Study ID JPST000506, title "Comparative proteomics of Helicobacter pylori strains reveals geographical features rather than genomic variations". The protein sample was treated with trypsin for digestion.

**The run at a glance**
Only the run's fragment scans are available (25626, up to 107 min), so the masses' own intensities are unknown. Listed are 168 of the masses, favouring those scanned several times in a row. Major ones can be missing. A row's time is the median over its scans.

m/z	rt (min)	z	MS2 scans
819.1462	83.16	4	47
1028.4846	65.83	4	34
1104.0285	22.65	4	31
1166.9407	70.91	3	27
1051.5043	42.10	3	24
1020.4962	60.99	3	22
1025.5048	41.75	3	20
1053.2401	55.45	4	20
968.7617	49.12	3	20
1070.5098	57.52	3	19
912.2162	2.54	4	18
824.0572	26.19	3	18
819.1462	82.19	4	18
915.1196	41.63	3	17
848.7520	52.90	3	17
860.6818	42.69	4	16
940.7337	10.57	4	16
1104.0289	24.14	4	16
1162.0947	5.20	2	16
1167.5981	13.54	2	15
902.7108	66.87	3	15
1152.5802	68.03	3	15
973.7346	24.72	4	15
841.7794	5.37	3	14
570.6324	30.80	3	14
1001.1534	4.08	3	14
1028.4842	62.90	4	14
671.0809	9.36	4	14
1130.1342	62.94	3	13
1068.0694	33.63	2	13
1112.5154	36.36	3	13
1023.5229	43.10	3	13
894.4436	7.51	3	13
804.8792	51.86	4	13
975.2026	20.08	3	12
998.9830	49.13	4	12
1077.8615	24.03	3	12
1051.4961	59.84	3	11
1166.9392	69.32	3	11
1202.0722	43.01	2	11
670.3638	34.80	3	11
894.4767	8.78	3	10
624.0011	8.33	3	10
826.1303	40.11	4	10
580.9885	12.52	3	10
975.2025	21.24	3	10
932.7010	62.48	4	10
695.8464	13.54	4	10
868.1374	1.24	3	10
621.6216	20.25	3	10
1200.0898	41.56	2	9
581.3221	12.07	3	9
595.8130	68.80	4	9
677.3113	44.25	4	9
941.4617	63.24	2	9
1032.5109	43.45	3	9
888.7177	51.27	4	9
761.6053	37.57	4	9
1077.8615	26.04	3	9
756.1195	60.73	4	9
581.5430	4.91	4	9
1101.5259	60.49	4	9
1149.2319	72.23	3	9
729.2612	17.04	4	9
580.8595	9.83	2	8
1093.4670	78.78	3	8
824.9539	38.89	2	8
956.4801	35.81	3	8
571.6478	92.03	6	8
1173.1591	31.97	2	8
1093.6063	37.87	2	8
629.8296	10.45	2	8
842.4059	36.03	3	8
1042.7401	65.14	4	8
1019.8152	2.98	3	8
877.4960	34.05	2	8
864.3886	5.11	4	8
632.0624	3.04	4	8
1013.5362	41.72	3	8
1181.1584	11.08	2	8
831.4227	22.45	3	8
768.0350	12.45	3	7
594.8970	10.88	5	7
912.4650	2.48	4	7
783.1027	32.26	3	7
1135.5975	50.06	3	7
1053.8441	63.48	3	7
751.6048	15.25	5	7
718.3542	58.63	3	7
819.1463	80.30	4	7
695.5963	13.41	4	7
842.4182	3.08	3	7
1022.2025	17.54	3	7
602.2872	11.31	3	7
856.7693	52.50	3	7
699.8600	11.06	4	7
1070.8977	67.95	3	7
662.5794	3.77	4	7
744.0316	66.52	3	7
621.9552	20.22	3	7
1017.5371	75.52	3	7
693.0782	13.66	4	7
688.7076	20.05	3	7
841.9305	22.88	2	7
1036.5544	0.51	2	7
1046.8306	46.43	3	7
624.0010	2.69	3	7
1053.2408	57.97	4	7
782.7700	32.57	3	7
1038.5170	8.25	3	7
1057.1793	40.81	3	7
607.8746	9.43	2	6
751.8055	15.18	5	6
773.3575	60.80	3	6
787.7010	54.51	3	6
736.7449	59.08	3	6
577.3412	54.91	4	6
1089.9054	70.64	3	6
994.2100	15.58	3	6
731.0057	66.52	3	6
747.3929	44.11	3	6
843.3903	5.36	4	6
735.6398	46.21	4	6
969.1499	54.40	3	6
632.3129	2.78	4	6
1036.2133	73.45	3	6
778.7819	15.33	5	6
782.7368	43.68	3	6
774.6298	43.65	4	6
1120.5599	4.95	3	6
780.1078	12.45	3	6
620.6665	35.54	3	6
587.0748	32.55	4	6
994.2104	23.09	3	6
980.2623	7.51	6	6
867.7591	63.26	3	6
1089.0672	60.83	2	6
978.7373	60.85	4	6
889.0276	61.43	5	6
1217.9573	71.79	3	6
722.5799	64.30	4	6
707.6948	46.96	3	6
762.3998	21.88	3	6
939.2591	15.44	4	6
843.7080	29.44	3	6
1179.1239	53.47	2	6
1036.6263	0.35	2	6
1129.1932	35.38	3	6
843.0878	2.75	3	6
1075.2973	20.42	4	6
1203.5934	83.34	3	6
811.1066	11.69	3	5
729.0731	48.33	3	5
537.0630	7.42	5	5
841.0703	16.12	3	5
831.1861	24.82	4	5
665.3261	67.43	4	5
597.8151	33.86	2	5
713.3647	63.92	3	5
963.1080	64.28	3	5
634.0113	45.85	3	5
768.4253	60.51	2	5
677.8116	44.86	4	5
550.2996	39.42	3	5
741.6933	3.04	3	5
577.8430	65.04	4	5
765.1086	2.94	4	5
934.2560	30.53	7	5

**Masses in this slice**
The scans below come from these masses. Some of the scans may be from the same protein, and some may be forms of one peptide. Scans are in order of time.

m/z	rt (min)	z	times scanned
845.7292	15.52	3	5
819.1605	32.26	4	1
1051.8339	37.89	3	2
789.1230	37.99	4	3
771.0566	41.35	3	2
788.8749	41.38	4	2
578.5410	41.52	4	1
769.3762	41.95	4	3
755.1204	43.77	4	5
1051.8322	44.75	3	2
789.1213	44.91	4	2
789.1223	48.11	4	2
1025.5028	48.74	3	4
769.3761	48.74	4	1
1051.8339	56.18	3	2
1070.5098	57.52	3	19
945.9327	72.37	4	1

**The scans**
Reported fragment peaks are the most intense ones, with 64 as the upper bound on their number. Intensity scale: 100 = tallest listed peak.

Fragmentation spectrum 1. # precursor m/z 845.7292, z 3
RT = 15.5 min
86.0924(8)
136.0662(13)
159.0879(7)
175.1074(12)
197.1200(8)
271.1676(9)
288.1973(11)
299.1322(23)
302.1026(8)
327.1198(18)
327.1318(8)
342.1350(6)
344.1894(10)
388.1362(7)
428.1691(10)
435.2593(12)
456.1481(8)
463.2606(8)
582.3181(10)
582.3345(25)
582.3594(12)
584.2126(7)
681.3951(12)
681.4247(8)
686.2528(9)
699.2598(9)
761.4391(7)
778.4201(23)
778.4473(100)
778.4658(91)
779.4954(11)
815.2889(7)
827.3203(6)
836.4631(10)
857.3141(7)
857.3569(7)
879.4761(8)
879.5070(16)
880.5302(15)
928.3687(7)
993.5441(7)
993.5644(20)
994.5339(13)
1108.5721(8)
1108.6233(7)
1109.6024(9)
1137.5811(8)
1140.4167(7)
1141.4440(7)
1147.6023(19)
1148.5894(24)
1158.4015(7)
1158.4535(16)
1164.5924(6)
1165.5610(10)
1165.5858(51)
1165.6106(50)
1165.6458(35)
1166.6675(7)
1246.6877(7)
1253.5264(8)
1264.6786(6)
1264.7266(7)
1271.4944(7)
Proposed peptides:
#1 YYTEEGNWDLVGNN[Deamidated]TPVFFIR (weak)
#2 YYTEEGNWDLVGN[Deamidated]NTPVFFIR (weak)
Fragments explained for the leading candidate:
- 288.1973: y2
- 327.1318: b2
- 582.3345: y4
- 681.3951: y5
- 761.4391: y6-NH3
- 778.4658: y6
- 857.3141: b7
- 879.5070: y7
- 994.5339: y8
- 1108.5721: y9
- 1140.4167: b9-H2O
- 1147.6023: y10-H2O
- 1148.5894: y10-NH3
- 1158.4535: b9
- 1165.6106: y10
- 1253.5264: b10-H2O
- 1264.6786: y11

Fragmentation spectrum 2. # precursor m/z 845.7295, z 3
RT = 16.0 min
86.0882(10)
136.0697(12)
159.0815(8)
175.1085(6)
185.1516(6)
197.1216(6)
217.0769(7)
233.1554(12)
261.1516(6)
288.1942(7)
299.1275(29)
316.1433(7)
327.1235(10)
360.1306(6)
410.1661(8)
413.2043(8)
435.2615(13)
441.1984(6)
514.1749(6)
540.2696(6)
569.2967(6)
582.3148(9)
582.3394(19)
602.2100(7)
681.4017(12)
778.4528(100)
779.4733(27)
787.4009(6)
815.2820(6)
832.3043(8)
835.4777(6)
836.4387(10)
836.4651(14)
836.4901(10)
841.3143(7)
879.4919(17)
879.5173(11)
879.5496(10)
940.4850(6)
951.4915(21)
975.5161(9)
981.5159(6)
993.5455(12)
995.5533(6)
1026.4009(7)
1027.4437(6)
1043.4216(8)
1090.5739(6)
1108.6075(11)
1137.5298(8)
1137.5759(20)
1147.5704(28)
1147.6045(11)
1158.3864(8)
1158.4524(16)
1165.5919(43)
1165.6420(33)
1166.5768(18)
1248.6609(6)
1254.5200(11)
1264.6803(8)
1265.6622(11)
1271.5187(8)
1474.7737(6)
Proposed peptides:
#1 YYTEEGNWDLVGN[Deamidated]NTPVFFIR (strong)
Peaks accounted for:
- 410.1661: b3-H2O
- 582.3394: y4
- 681.4017: y5
- 778.4528: y6
- 879.5173: y7
- 993.5455: y8
- 1026.4009: b8-NH3
- 1043.4216: b8
- 1090.5739: y9-H2O
- 1147.6045: y10-H2O
- 1158.4524: b9
- 1165.5919: y10
- 1254.5200: b10-NH3
- 1264.6803: y11
- 1271.5187: b10
- 1474.7737: y13-H2O

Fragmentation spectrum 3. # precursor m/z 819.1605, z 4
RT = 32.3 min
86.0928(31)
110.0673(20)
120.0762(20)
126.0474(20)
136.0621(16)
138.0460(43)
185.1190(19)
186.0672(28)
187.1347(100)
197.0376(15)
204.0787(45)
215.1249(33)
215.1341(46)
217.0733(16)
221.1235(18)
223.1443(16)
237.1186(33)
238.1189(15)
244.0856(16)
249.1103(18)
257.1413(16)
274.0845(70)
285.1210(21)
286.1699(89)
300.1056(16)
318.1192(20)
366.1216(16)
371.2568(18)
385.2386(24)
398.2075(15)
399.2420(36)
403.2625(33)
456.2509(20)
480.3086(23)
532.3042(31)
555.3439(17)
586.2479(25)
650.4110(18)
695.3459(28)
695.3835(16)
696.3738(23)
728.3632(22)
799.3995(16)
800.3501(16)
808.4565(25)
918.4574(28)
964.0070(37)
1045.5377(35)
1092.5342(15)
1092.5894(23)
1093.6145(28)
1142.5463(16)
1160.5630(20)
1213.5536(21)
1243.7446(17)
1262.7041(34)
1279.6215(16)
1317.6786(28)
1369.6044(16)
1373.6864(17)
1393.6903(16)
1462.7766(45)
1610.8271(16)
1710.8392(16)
Proposed peptides:
#1 TIALVGLGDQDTYSETFAEGIFHIYEK[Carbamidomethyl]AK (very weak)
Peaks accounted for:
- 403.2625: y3
- 480.3086: b5-H2O
- 532.3042: y4
- 555.3439: b6
- 650.4110: b7-H2O
- 695.3835: y5
- 696.3738: y11²⁺
- 808.4565: y6
- 964.0070: y16²⁺
- 1045.5377: y17²⁺
- 1092.5894: y8
- 1262.7041: y10
- 1462.7766: y12

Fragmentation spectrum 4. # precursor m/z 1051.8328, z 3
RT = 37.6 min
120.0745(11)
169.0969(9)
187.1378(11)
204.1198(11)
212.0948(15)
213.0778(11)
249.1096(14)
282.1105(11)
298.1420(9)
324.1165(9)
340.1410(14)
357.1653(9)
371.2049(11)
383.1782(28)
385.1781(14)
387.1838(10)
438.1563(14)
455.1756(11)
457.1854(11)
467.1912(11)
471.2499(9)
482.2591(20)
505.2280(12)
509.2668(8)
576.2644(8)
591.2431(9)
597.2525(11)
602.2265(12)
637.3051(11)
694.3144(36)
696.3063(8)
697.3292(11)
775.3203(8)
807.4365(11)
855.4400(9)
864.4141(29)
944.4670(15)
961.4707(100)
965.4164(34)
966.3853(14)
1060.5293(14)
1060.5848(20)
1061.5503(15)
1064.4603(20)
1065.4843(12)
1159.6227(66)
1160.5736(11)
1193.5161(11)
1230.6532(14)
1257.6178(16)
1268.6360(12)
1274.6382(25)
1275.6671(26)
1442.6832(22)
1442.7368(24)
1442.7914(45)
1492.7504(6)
Proposed peptides:
#1 NPENYFAEVEQAAFTPAN[Deamidated]VVPGIGYSPDR (strong)
Peaks accounted for:
- 169.0969: internal-PA
- 324.1165: b3-NH3
- 438.1563: b4-NH3
- 482.2591: internal-PAN[Deamidated]VV
- 637.3051: y5
- 694.3144: y6
- 864.4141: y8
- 961.4707: y9
- 965.4164: b8
- 1060.5293: y10
- 1064.4603: b9
- 1159.6227: y11
- 1193.5161: b10
- 1257.6178: y12-NH3
- 1268.6360: y24²⁺
- 1274.6382: y12
- 1442.7368: y14

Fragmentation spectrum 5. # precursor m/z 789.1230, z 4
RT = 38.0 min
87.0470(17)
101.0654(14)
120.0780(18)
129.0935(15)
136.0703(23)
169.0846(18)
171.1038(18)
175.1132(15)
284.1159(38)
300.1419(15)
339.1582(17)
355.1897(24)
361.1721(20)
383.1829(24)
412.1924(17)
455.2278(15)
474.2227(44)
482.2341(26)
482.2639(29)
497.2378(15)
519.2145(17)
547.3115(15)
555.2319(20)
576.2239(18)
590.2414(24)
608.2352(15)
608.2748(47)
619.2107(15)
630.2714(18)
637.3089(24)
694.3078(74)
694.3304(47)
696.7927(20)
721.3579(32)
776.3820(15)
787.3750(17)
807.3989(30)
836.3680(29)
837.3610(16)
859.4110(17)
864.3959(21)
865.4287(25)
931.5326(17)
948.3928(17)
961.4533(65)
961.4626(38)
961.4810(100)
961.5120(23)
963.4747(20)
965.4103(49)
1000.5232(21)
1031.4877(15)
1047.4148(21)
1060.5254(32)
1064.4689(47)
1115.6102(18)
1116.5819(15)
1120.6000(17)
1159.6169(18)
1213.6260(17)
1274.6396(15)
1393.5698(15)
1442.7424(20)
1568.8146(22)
Same neutral mass as scan 4, in a different charge state and at about the same time. The peaks in common include scan 4's b8, b9, y6, y9, y10, y11, y12 and y14.
Proposed peptides:
#1 NPENYFAEVEQAAFTPAN[Deamidated]VVPGIGYSPDR (moderate)
#2 NPENYFAEVEQAAFTPANVVPGIGYSPDR as its M+1 isotope (very weak)
Fragments explained for the leading candidate:
- 120.0780: imm. F
- 474.2227: y4
- 482.2639: internal-PAN[Deamidated]VV
- 694.3078: y6
- 807.3989: y7
- 836.3680: b7
- 961.4810: y9
- 965.4103: b8
- 1060.5254: y10
- 1064.4689: b9
- 1159.6169: y11
- 1274.6396: y12
- 1442.7424: y14

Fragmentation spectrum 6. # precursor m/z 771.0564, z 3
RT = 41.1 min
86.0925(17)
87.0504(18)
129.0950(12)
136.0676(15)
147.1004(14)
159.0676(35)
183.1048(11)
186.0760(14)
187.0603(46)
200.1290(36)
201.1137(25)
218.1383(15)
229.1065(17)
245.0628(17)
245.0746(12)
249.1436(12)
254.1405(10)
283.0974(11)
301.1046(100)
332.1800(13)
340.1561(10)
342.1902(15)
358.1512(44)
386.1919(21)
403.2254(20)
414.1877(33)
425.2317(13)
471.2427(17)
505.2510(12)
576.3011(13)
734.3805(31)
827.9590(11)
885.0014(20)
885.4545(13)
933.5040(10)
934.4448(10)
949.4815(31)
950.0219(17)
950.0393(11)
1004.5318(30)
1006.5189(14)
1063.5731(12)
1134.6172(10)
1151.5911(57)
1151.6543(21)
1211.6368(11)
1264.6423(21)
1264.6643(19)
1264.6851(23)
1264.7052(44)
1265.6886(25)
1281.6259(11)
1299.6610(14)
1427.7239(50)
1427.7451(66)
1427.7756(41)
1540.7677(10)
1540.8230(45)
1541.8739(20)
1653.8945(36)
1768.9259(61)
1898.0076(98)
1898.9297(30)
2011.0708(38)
Proposed peptides:
#1 DANLEDLLYLFNRPAYANAK (very strong)
Peaks accounted for:
- 403.2254: y4
- 471.2427: internal-LEDL
- 576.3011: y10²⁺
- 734.3805: y7
- 949.4815: y16²⁺
- 1004.5318: y9
- 1151.5911: y10
- 1264.6851: y11
- 1265.6886: y11+i
- 1427.7451: y12
- 1540.8230: y13
- 1653.8945: y14
- 1768.9259: y15
- 1898.0076: y16
- 2011.0708: y17

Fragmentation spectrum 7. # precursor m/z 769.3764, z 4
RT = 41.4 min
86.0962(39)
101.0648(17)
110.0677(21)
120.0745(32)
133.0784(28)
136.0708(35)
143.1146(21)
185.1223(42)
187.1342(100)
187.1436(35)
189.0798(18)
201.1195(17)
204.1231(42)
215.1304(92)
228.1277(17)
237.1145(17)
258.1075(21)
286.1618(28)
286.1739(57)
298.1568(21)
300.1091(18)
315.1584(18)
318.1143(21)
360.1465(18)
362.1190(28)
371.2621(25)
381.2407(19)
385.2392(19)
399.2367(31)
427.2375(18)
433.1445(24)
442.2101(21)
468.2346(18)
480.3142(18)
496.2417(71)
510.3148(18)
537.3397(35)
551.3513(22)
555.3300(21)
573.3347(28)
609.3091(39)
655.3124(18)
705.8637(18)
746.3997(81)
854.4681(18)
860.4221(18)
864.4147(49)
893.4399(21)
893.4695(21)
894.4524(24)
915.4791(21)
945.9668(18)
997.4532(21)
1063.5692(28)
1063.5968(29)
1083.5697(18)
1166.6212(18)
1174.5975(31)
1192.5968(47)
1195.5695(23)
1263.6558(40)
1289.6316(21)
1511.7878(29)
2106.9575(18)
Proposed peptides:
#1 TIALVGLGDQDTYSETFAEGIFHIYE[Carbamidomethyl]K (very weak)
#2 TIALVGLGDQDTYSETFAEGIFHIYEK[Carbamidomethyl] (very weak)
#3 TIALVGLGDQDTYSETFAEGIFH[Carbamidomethyl]IYEK (very weak)
Fragments explained for the leading candidate:
- 86.0962: imm. L/I
- 187.1436: a2
- 258.1075: internal-AEG
- 286.1739: b3
- 480.3142: b5-H2O
- 496.2417: y3
- 537.3397: b6-H2O
- 705.8637: y11²⁺
- 864.4147: y14²⁺
- 893.4399: y6
- 945.9668: y15²⁺
- 1063.5692: y8
- 1083.5697: b11
- 1166.6212: b12-H2O
- 1174.5975: y9-H2O
- 1192.5968: y9
- 1263.6558: y10
- 2106.9575: y17

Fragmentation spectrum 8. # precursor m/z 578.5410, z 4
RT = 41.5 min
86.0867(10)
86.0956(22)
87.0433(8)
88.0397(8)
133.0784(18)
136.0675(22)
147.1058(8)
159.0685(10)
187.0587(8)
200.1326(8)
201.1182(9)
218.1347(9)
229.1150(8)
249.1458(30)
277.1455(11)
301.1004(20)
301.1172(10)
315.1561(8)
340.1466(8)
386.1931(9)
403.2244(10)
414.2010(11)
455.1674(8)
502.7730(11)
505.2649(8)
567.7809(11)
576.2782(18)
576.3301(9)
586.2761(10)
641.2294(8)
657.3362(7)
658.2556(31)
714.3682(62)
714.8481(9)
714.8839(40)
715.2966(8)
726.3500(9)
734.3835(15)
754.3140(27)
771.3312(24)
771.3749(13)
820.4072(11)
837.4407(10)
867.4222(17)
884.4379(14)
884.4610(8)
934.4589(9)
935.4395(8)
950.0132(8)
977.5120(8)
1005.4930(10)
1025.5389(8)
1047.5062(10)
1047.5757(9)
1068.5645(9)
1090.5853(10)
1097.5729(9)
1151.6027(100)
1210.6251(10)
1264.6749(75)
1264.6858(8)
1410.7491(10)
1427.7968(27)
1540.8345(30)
Same neutral mass as scan 6, at another charge and at about the same time. The peaks in common include that scan's y4, y7, y10, y11 and y13.
Proposed peptides:
#1 DANLEDLLYLFNRPAYANAK (very strong)
Peaks accounted for:
- 86.0956: imm. L/I
- 88.0397: a1
- 301.1172: b3
- 403.2244: y4
- 414.2010: b4
- 502.7730: y9²⁺
- 505.2649: internal-DLLY
- 567.7809: y10-NH3²⁺
- 641.2294: b6-NH3
- 658.2556: b6
- 714.3682: y12²⁺
- 734.3835: y7
- 754.3140: b7-NH3
- 867.4222: b8-NH3
- 884.4379: b8
- 1047.5062: b9
- 1151.6027: y10
- 1264.6749: y11
- 1540.8345: y13

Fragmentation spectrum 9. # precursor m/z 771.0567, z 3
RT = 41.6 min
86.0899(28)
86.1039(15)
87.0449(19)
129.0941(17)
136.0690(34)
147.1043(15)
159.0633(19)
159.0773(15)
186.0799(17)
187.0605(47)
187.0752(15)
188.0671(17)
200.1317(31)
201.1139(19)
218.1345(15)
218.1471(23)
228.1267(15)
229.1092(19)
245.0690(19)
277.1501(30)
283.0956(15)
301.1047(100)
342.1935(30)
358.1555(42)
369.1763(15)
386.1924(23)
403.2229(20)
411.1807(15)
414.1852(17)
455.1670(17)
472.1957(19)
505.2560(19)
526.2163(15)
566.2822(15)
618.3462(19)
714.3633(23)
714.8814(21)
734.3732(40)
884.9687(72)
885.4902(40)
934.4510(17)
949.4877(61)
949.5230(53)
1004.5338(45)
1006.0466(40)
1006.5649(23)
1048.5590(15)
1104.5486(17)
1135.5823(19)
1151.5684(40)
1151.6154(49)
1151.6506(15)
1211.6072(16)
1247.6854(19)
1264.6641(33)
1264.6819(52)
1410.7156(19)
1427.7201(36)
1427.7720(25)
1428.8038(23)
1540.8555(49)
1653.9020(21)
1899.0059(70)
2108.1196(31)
The same precursor as scan 6. The peaks in common include that scan's y7, y9, y10, y11, y12, y13, y14 and y16²⁺.
Proposed peptides:
#1 DANLEDLLYLFNRPAYANAK (very strong)
Peaks accounted for:
- 159.0773: a2
- 218.1471: y2
- 403.2229: y4
- 526.2163: b5-NH3
- 566.2822: y5
- 714.3633: y12²⁺
- 734.3732: y7
- 884.9687: y15²⁺
- 949.4877: y16²⁺
- 1004.5338: y9
- 1006.0466: y17²⁺
- 1151.6154: y10
- 1264.6819: y11
- 1410.7156: y12-NH3
- 1427.7201: y12
- 1540.8555: y13
- 1653.9020: y14
- 2108.1196: y18-NH3

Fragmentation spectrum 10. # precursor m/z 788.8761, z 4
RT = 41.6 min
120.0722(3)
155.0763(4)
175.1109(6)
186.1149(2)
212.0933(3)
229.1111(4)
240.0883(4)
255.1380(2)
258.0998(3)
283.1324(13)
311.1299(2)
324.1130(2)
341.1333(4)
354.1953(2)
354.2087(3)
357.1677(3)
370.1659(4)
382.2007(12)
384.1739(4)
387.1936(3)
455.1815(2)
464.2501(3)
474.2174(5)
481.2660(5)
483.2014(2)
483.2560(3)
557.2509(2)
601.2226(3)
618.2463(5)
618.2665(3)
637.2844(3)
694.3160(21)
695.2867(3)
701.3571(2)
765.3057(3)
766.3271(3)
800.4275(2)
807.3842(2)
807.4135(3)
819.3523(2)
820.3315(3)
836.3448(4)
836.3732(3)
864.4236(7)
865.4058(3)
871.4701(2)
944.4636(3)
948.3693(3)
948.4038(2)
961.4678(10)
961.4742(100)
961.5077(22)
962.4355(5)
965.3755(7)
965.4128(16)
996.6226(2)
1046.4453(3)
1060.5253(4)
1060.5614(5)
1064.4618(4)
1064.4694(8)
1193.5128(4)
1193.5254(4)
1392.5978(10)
Against scan 4, this peptide measures about 1.00 Da lighter. Shared peaks include that scan's b8, b9, b10, y6, y8, y9 and y10.
Proposed peptides:
#1 NPENYFAEVEQAAFTPANVVPGIGYSPDR (very strong)
Peaks accounted for:
- 324.1130: b3-NH3
- 370.1659: y3-NH3
- 387.1936: y3
- 455.1815: b4
- 601.2226: b5-NH3
- 618.2463: b5
- 637.2844: y5
- 694.3160: y6
- 765.3057: b6
- 807.4135: y7
- 836.3448: b7
- 864.4236: y8
- 944.4636: y9-NH3
- 948.3693: b8-NH3
- 961.4742: y9
- 965.4128: b8
- 1046.4453: b9-H2O
- 1060.5253: y10
- 1064.4694: b9
- 1193.5128: b10
- 1392.5978: b12

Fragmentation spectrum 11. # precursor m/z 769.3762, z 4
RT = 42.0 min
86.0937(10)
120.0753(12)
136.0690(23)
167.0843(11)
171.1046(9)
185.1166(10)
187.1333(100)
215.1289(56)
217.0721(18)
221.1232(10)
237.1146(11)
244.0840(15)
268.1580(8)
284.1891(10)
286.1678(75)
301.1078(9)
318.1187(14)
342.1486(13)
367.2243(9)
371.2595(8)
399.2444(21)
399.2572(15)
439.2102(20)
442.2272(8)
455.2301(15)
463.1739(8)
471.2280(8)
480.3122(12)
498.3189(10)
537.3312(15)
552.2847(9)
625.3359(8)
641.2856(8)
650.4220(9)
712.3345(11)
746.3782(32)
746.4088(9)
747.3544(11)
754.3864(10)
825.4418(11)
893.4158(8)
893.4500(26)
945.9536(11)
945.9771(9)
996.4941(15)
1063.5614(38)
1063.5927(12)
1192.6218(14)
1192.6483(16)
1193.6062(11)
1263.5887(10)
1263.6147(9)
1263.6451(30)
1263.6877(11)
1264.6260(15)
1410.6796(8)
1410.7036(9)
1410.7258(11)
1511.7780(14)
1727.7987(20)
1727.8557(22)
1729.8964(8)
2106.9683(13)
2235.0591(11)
Proposed peptides:
#1 TIALVGLGDQDTYSETFAEGIFH[Carbamidomethyl]IYEK (weak)
#2 TIALVGLGDQDTYSETFAEGIFHIYE[Carbamidomethyl]K (very weak)
Fragments explained for the leading candidate:
- 86.0937: imm. L/I
- 399.2572: b4
- 439.2102: y3
- 480.3122: b5-H2O
- 498.3189: b5
- 537.3312: b6-H2O
- 650.4220: b7-H2O
- 746.3782: y5
- 893.4500: y6
- 945.9536: y15²⁺
- 1063.5614: y8
- 1192.6218: y9
- 1263.6451: y10
- 1410.7036: y11
- 1511.7780: y12
- 1727.8557: y14
- 2106.9683: y17
- 2235.0591: y18

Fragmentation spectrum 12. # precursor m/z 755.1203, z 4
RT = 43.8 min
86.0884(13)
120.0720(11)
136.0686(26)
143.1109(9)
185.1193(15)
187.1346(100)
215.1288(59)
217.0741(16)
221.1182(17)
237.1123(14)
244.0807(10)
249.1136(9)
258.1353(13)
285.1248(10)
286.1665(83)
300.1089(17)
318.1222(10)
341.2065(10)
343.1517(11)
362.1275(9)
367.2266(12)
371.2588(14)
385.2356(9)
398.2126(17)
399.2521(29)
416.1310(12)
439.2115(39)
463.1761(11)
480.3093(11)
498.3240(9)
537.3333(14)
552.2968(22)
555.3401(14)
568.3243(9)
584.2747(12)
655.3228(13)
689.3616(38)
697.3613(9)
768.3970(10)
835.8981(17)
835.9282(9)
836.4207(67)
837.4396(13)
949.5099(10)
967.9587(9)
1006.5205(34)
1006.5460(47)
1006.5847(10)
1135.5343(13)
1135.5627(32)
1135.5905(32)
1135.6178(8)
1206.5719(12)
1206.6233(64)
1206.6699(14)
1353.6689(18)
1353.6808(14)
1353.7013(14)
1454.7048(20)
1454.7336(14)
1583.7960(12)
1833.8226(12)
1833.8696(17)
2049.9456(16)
Proposed peptides:
#1 TIALVGLGDQDTYSETFAEGIFHIYEK (very strong)
Peaks accounted for:
- 439.2115: y3
- 480.3093: b5-H2O
- 498.3240: b5
- 537.3333: b6-H2O
- 552.2968: y4
- 555.3401: b6
- 689.3616: y5
- 835.8981: y14²⁺
- 836.4207: y6
- 949.5099: y7
- 967.9587: y16²⁺
- 1006.5460: y8
- 1135.5905: y9
- 1206.6233: y10
- 1353.6808: y11
- 1454.7336: y12
- 1583.7960: y13
- 1833.8696: y15
- 2049.9456: y17

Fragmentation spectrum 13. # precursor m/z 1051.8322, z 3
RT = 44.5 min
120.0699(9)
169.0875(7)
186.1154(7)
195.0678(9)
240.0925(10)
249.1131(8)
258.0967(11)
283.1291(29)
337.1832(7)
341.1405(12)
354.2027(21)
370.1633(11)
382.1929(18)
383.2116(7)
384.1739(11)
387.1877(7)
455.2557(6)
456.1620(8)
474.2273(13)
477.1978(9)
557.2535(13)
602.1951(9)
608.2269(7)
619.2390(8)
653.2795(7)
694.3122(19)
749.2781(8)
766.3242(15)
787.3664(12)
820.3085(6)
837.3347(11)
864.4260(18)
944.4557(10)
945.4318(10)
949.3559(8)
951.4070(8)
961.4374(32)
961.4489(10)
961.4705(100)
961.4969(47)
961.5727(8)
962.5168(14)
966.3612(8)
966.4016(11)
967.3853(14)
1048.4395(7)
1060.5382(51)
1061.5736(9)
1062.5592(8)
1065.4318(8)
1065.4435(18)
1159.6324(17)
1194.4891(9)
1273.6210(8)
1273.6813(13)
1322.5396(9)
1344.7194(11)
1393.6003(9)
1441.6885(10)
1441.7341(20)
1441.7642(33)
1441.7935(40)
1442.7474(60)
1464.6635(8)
Same precursor as scan 4, but 7 min later. A modification may sit on another residue here, which would move the fragments between the two sites. The peaks in common include scan 4's y6, y8, y9 and y10.
Proposed peptides:
#1 NPEN[Deamidated]YFAEVEQAAFTPANVVPGIGYSPDR (strong)
#2 N[Deamidated]PENYFAEVEQAAFTPANVVPGIGYSPDR (very weak)
Fragments explained for the leading candidate:
- 341.1405: b3
- 474.2273: y4
- 619.2390: b5
- 694.3122: y6
- 749.2781: b6-NH3
- 820.3085: b7-NH3
- 837.3347: b7
- 864.4260: y8
- 944.4557: y9-NH3
- 949.3559: b8-NH3
- 961.4705: y9
- 966.4016: b8
- 1048.4395: b9-NH3
- 1060.5382: y10
- 1065.4435: b9
- 1194.4891: b10
- 1322.5396: b11
- 1393.6003: b12
- 1441.7341: y14

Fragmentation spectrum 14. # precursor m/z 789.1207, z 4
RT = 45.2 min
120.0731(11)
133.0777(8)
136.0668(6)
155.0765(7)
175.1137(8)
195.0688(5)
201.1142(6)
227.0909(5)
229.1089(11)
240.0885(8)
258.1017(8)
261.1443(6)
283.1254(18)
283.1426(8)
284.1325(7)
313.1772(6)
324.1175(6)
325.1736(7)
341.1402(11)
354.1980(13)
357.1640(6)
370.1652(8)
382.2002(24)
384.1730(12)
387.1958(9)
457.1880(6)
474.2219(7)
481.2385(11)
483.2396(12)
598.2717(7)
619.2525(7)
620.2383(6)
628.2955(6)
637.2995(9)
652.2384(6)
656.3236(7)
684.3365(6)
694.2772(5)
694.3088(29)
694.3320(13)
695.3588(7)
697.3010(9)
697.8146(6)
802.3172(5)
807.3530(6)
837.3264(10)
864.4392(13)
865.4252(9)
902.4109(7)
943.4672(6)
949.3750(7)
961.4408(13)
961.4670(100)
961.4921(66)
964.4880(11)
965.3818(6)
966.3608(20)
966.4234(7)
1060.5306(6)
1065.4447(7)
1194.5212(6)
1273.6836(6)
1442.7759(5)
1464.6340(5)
Proposed peptides:
#1 N[Deamidated]PENYFAEVEQAAFTPANVVPGIGYSPDR (weak)
#2 NPEN[Deamidated]YFAEVEQAAFTPANVVPGIGYSPDR (weak)
Fragments explained for the leading candidate:
- 229.1089: y4-NH3²⁺
- 324.1175: b3-H2O
- 341.1402: internal-PEN
- 370.1652: y3-NH3
- 387.1958: y3
- 474.2219: y4
- 481.2385: y9²⁺
- 637.2995: y5
- 694.3088: y6
- 837.3264: b7
- 943.4672: y9-H2O
- 961.4670: y9
- 966.3608: b8
- 1060.5306: y10
- 1065.4447: b9
- 1464.6340: b13

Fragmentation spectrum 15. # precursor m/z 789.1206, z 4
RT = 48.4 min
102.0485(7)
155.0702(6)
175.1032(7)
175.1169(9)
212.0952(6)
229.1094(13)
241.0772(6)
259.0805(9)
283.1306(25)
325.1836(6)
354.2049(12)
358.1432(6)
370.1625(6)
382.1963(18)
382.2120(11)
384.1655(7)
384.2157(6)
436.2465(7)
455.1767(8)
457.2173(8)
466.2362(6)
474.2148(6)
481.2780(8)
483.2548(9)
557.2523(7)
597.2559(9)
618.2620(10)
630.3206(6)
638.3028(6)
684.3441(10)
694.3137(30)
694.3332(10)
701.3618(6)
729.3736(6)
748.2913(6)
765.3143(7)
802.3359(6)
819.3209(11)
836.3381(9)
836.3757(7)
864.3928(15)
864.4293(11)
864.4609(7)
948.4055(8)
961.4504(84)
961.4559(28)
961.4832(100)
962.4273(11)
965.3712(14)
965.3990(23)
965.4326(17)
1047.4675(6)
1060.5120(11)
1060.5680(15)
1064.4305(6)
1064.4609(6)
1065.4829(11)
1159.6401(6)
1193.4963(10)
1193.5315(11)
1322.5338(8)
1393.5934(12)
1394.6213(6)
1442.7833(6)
Proposed peptides:
#1 NPENYFAEVEQAAFTPANVVPGIGYSPDR as its M+1 isotope (very weak)
#2 NPENYFAEVEQ[Deamidated]AAFTPANVVPGIGYSPDR (very weak)
#3 NPENYFAEVEQAAFTPAN[Deamidated]VVPGIGYSPDR (very weak)
Fragments explained for the leading candidate:
- 175.1169: y1
- 229.1094: y4-NH3²⁺
- 325.1836: internal-PGIG
- 481.2780: internal-PANVV
- 618.2620: b5
- 694.3137: y6
- 748.2913: b6-NH3
- 765.3143: b6
- 819.3209: b7-NH3
- 864.4293: y8
- 961.4832: y9
- 965.3990: b8
- 1064.4609: b9
- 1193.4963: b10

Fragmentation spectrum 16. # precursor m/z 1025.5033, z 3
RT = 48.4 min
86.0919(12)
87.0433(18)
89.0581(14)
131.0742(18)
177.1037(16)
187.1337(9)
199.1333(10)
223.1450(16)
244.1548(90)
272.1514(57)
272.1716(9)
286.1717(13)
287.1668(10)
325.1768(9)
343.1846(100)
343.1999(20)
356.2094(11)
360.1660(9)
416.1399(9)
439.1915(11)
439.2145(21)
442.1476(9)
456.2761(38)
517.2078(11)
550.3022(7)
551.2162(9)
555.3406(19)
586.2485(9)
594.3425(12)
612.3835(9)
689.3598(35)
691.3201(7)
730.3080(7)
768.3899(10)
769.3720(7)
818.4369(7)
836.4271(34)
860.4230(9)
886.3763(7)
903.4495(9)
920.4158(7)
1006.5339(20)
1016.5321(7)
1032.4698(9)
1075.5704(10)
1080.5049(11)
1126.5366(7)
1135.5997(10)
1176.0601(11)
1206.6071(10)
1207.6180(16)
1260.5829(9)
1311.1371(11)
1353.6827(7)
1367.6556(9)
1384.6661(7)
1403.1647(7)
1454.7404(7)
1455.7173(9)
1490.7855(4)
Proposed peptides:
#1 [Carbamidomethyl]-TIALVGLGDQDTYSETFAEGIFHIYEK (very weak)
Peaks accounted for:
- 343.1999: b3
- 416.1399: internal-GDQD
- 439.2145: y3
- 456.2761: b4
- 555.3406: b5
- 612.3835: b6
- 689.3598: y5
- 836.4271: y6
- 1006.5339: y8
- 1080.5049: y18-H2O²⁺
- 1135.5997: y9
- 1206.6071: y10
- 1260.5829: y22²⁺
- 1353.6827: y11
- 1454.7404: y12
- 1455.7173: b26-H2O²⁺

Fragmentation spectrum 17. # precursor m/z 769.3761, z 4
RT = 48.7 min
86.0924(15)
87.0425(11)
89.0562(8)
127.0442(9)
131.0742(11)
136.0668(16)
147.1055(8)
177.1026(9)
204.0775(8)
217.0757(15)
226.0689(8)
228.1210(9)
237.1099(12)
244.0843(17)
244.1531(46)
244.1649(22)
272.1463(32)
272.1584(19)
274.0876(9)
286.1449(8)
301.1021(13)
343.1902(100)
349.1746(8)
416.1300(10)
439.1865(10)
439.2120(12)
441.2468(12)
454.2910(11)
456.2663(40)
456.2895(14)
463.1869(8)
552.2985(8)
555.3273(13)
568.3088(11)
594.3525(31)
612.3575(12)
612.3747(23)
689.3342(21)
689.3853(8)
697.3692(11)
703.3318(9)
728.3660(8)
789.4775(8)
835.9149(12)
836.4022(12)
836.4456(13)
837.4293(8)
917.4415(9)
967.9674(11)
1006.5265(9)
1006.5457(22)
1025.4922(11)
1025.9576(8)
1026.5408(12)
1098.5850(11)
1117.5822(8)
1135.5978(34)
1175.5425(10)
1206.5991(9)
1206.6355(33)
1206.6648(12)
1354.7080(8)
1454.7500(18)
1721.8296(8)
Compared with scan 12, this peptide measures about 57.02 Da heavier. Shared peaks include that scan's y3, y4, y8, y9, y10, y12, y14²⁺ and y16²⁺. Shifted by that mass: that scan's b6 to 612.3747.
Proposed peptides:
#1 [Carbamidomethyl]-TIALVGLGDQDTYSETFAEGIFHIYEK (moderate)
Peaks accounted for:
- 244.1649: a2
- 272.1584: b2
- 439.2120: y3
- 456.2895: b4
- 552.2985: y4
- 594.3525: b6-H2O
- 612.3747: b6
- 835.9149: y14²⁺
- 836.4456: y6
- 917.4415: y15²⁺
- 967.9674: y16²⁺
- 1006.5265: y8
- 1025.4922: y17²⁺
- 1117.5822: y9-H2O
- 1135.5978: y9
- 1175.5425: y20²⁺
- 1206.5991: y10
- 1454.7500: y12
- 1721.8296: b16

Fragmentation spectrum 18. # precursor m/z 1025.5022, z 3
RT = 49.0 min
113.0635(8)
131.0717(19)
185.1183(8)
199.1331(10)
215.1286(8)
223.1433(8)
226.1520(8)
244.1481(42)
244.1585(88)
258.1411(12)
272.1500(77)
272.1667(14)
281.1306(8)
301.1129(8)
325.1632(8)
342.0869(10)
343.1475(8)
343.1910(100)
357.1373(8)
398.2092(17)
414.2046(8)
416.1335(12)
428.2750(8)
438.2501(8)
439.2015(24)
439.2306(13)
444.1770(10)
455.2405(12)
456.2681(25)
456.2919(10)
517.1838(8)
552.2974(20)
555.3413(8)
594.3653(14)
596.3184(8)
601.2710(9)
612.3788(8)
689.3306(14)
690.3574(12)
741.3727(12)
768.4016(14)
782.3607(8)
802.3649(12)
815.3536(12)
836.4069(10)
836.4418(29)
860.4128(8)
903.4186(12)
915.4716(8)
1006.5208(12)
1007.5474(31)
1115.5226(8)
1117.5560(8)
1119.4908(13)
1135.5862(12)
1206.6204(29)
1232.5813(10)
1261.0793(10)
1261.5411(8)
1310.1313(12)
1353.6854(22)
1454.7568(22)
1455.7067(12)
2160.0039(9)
Proposed peptides:
#1 [Carbamidomethyl]-TIALVGLGDQDTYSETFAEGIFHIYEK (very weak)
Peaks accounted for:
- 258.1411: y2-H2O
- 301.1129: internal-GDQ
- 343.1910: b3
- 455.2405: internal-GIFH
- 552.2974: y4
- 555.3413: b5
- 594.3653: b6-H2O
- 612.3788: b6
- 836.4418: y6
- 1006.5208: y8
- 1007.5474: b10-H2O
- 1117.5560: y9-H2O
- 1135.5862: y9
- 1206.6204: y10
- 1310.1313: y23²⁺
- 1353.6854: y11
- 1454.7568: y12
- 1455.7067: b26-H2O²⁺
- 2160.0039: y18-H2O

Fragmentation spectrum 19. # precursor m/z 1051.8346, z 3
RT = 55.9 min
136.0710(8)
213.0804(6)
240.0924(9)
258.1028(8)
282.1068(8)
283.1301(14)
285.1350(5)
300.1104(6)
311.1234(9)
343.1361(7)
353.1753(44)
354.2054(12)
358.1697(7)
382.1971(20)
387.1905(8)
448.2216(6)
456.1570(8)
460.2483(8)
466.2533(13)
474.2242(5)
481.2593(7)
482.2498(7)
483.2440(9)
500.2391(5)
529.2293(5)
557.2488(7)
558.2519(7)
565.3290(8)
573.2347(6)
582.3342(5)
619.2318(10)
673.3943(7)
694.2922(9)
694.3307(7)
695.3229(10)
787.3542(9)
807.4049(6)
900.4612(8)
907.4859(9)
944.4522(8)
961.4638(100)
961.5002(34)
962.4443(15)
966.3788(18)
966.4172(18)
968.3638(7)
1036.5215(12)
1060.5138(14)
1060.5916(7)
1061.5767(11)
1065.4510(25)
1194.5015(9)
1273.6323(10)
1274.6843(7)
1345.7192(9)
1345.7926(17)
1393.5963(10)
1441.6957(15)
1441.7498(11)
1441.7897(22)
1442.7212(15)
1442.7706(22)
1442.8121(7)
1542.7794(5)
The same precursor as scan 13, but 11 min later. A modification may sit on another residue here, which would move the fragments between the two sites. Shared peaks include scan 13's b5, b9, b10, b12, y4, y9 and y14.
Proposed peptides:
#1 N[Deamidated]PENYFAEVEQAAFTPANVVPGIGYSPDR (weak)
#2 NPEN[Deamidated]YFAEVEQAAFTPANVVPGIGYSPDR (very weak)
Fragments explained for the leading candidate:
- 387.1905: y3
- 474.2242: y4
- 619.2318: b5
- 807.4049: y7
- 944.4522: y9-NH3
- 961.4638: y9
- 966.3788: b8
- 1036.5215: y20-NH3²⁺
- 1065.4510: b9
- 1194.5015: b10
- 1273.6323: y12
- 1393.5963: b12
- 1441.7498: y14
- 1542.7794: y15

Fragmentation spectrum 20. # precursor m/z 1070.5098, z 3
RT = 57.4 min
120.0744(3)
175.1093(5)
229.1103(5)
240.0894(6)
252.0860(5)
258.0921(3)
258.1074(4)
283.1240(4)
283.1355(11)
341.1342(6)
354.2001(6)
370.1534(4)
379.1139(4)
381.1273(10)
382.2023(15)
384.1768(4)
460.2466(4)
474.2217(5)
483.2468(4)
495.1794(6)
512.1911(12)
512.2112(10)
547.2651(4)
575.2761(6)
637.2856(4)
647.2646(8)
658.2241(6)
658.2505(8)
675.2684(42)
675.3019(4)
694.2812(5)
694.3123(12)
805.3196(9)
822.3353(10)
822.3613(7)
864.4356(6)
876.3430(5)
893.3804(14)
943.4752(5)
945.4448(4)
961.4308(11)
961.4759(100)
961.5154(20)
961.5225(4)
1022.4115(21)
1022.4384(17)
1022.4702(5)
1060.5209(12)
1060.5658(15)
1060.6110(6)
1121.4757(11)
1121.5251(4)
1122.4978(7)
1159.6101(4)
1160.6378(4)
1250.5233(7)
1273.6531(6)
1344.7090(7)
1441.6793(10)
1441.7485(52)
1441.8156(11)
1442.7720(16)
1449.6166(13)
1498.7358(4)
Against scan 10, this peptide measures about 57.03 Da heavier. The peaks in common include that scan's y5, y6, y8 and y9. Moved by the same mass: scan 10's b4 to 512.2112, b5 to 675.2684, b6 to 822.3353, b7 to 893.3804, b10 to 1250.5233.
Proposed peptides:
#1 [Carbamidomethyl]-NPENYFAEVEQAAFTPANVVPGIGYSPDR (moderate)
#2 NPE[Carbamidomethyl]NYFAEVEQAAFTPANVVPGIGYSPDR (very weak)
Fragments explained for the leading candidate:
- 258.1074: internal-EQ
- 474.2217: y4
- 495.1794: b4-NH3
- 512.2112: b4
- 575.2761: internal-PGIGYS
- 637.2856: y5
- 658.2505: b5-NH3
- 675.2684: b5
- 694.3123: y6
- 805.3196: b6-NH3
- 822.3353: b6
- 864.4356: y8
- 876.3430: b7-NH3
- 893.3804: b7
- 943.4752: y9-H2O
- 961.4759: y9
- 1022.4115: b8
- 1121.4757: b9
- 1159.6101: y11
- 1250.5233: b10
- 1273.6531: y12
- 1344.7090: y13
- 1441.7485: y14
- 1449.6166: b12

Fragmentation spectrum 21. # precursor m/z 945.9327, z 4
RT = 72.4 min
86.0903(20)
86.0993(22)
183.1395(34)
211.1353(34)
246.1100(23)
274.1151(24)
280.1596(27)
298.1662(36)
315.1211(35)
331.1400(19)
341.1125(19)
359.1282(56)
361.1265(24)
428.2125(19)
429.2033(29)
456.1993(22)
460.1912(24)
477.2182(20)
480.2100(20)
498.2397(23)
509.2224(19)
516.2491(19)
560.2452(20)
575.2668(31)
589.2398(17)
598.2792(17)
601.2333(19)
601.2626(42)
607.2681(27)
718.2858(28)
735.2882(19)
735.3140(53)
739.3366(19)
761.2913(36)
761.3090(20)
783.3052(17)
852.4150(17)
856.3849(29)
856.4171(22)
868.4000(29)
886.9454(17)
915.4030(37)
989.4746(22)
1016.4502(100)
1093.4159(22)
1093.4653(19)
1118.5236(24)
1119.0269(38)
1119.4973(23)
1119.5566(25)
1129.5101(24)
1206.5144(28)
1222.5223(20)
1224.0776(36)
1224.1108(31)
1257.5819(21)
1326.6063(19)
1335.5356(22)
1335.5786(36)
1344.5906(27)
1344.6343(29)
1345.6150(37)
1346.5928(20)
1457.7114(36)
Proposed peptides:
#1 IGEQFC[Carbamidomethyl]PTC[Carbamidomethyl]LEPISSMSASDIISQIC[Carbamidomethyl]HLEENSK (strong)
Peaks accounted for:
- 86.0993: imm. L/I
- 246.1100: internal-SAS
- 428.2125: b4
- 516.2491: internal-PISSM
- 589.2398: y5-NH3
- 601.2626: internal-PTC[Carbamidomethyl]LE
- 718.2858: b6-NH3
- 735.3140: b6
- 856.4171: y7
- 886.9454: y15²⁺
- 915.4030: b8-H2O
- 1016.4502: y8
- 1093.4653: b9
- 1118.5236: y20²⁺
- 1119.0269: y20²⁺+i
- 1129.5101: y9
- 1206.5144: b10
- 1257.5819: y10
- 1326.6063: y11-H2O
- 1335.5786: b11
- 1344.6343: y11
- 1457.7114: y12

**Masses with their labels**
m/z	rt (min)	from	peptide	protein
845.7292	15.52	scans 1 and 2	YYTEEGNWDLVGN[Deamidated]NTPVFFIR	katA
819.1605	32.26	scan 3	TIALVGLGDQDTYSETFAEGIFHIYEK[Carbamidomethyl]AK (only a guess)	a variant or close relative of fldA, if the peptide is right
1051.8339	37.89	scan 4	NPENYFAEVEQAAFTPAN[Deamidated]VVPGIGYSPDR	a variant or close relative of katA
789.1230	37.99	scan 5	NPENYFAEVEQAAFTPAN[Deamidated]VVPGIGYSPDR (uncertain)	a variant or close relative of katA
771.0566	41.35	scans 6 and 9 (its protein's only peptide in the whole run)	DANLEDLLYLFNRPAYANAK	Outer membrane protein (A0A1Q9J8M4) (rests on one peptide)
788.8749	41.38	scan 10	NPENYFAEVEQAAFTPANVVPGIGYSPDR	a variant or close relative of katA
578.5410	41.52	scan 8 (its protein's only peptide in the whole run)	DANLEDLLYLFNRPAYANAK	Outer membrane protein (A0A1Q9J8M4) (rests on one peptide)
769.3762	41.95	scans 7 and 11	TIALVGLGDQDTYSETFAEGIFH[Carbamidomethyl]IYEK (uncertain)	a variant or close relative of fldA, if the peptide is right
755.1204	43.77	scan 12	TIALVGLGDQDTYSETFAEGIFHIYEK	a variant or close relative of fldA
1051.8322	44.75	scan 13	NPEN[Deamidated]YFAEVEQAAFTPANVVPGIGYSPDR (site uncertain)	a variant or close relative of katA
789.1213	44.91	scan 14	N[Deamidated]PENYFAEVEQAAFTPANVVPGIGYSPDR (site uncertain)	a variant or close relative of katA
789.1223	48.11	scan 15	NPENYFAEVEQAAFTPANVVPGIGYSPDR as its M+1 isotope (modification uncertain)	a variant or close relative of katA
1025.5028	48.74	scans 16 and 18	[Carbamidomethyl]-TIALVGLGDQDTYSETFAEGIFHIYEK (only a guess)	a variant or close relative of fldA, if the peptide is right
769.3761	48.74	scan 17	[Carbamidomethyl]-TIALVGLGDQDTYSETFAEGIFHIYEK (uncertain)	a variant or close relative of fldA, if the peptide is right
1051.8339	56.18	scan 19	N[Deamidated]PENYFAEVEQAAFTPANVVPGIGYSPDR (site uncertain)	a variant or close relative of katA
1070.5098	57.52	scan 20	[Carbamidomethyl]-NPENYFAEVEQAAFTPANVVPGIGYSPDR (uncertain)	a variant or close relative of katA, if the peptide is right
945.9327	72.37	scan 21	IGEQFC[Carbamidomethyl]PTC[Carbamidomethyl]LEPISSMSASDIISQIC[Carbamidomethyl]HLEENSK	uvrA

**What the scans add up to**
- Scans 1, 2, 4, 5, 10, 13, 14, 15 and 19: 2 peptides of Catalase (katA, P77872) or of its close relatives. Scan 20 may belong here too.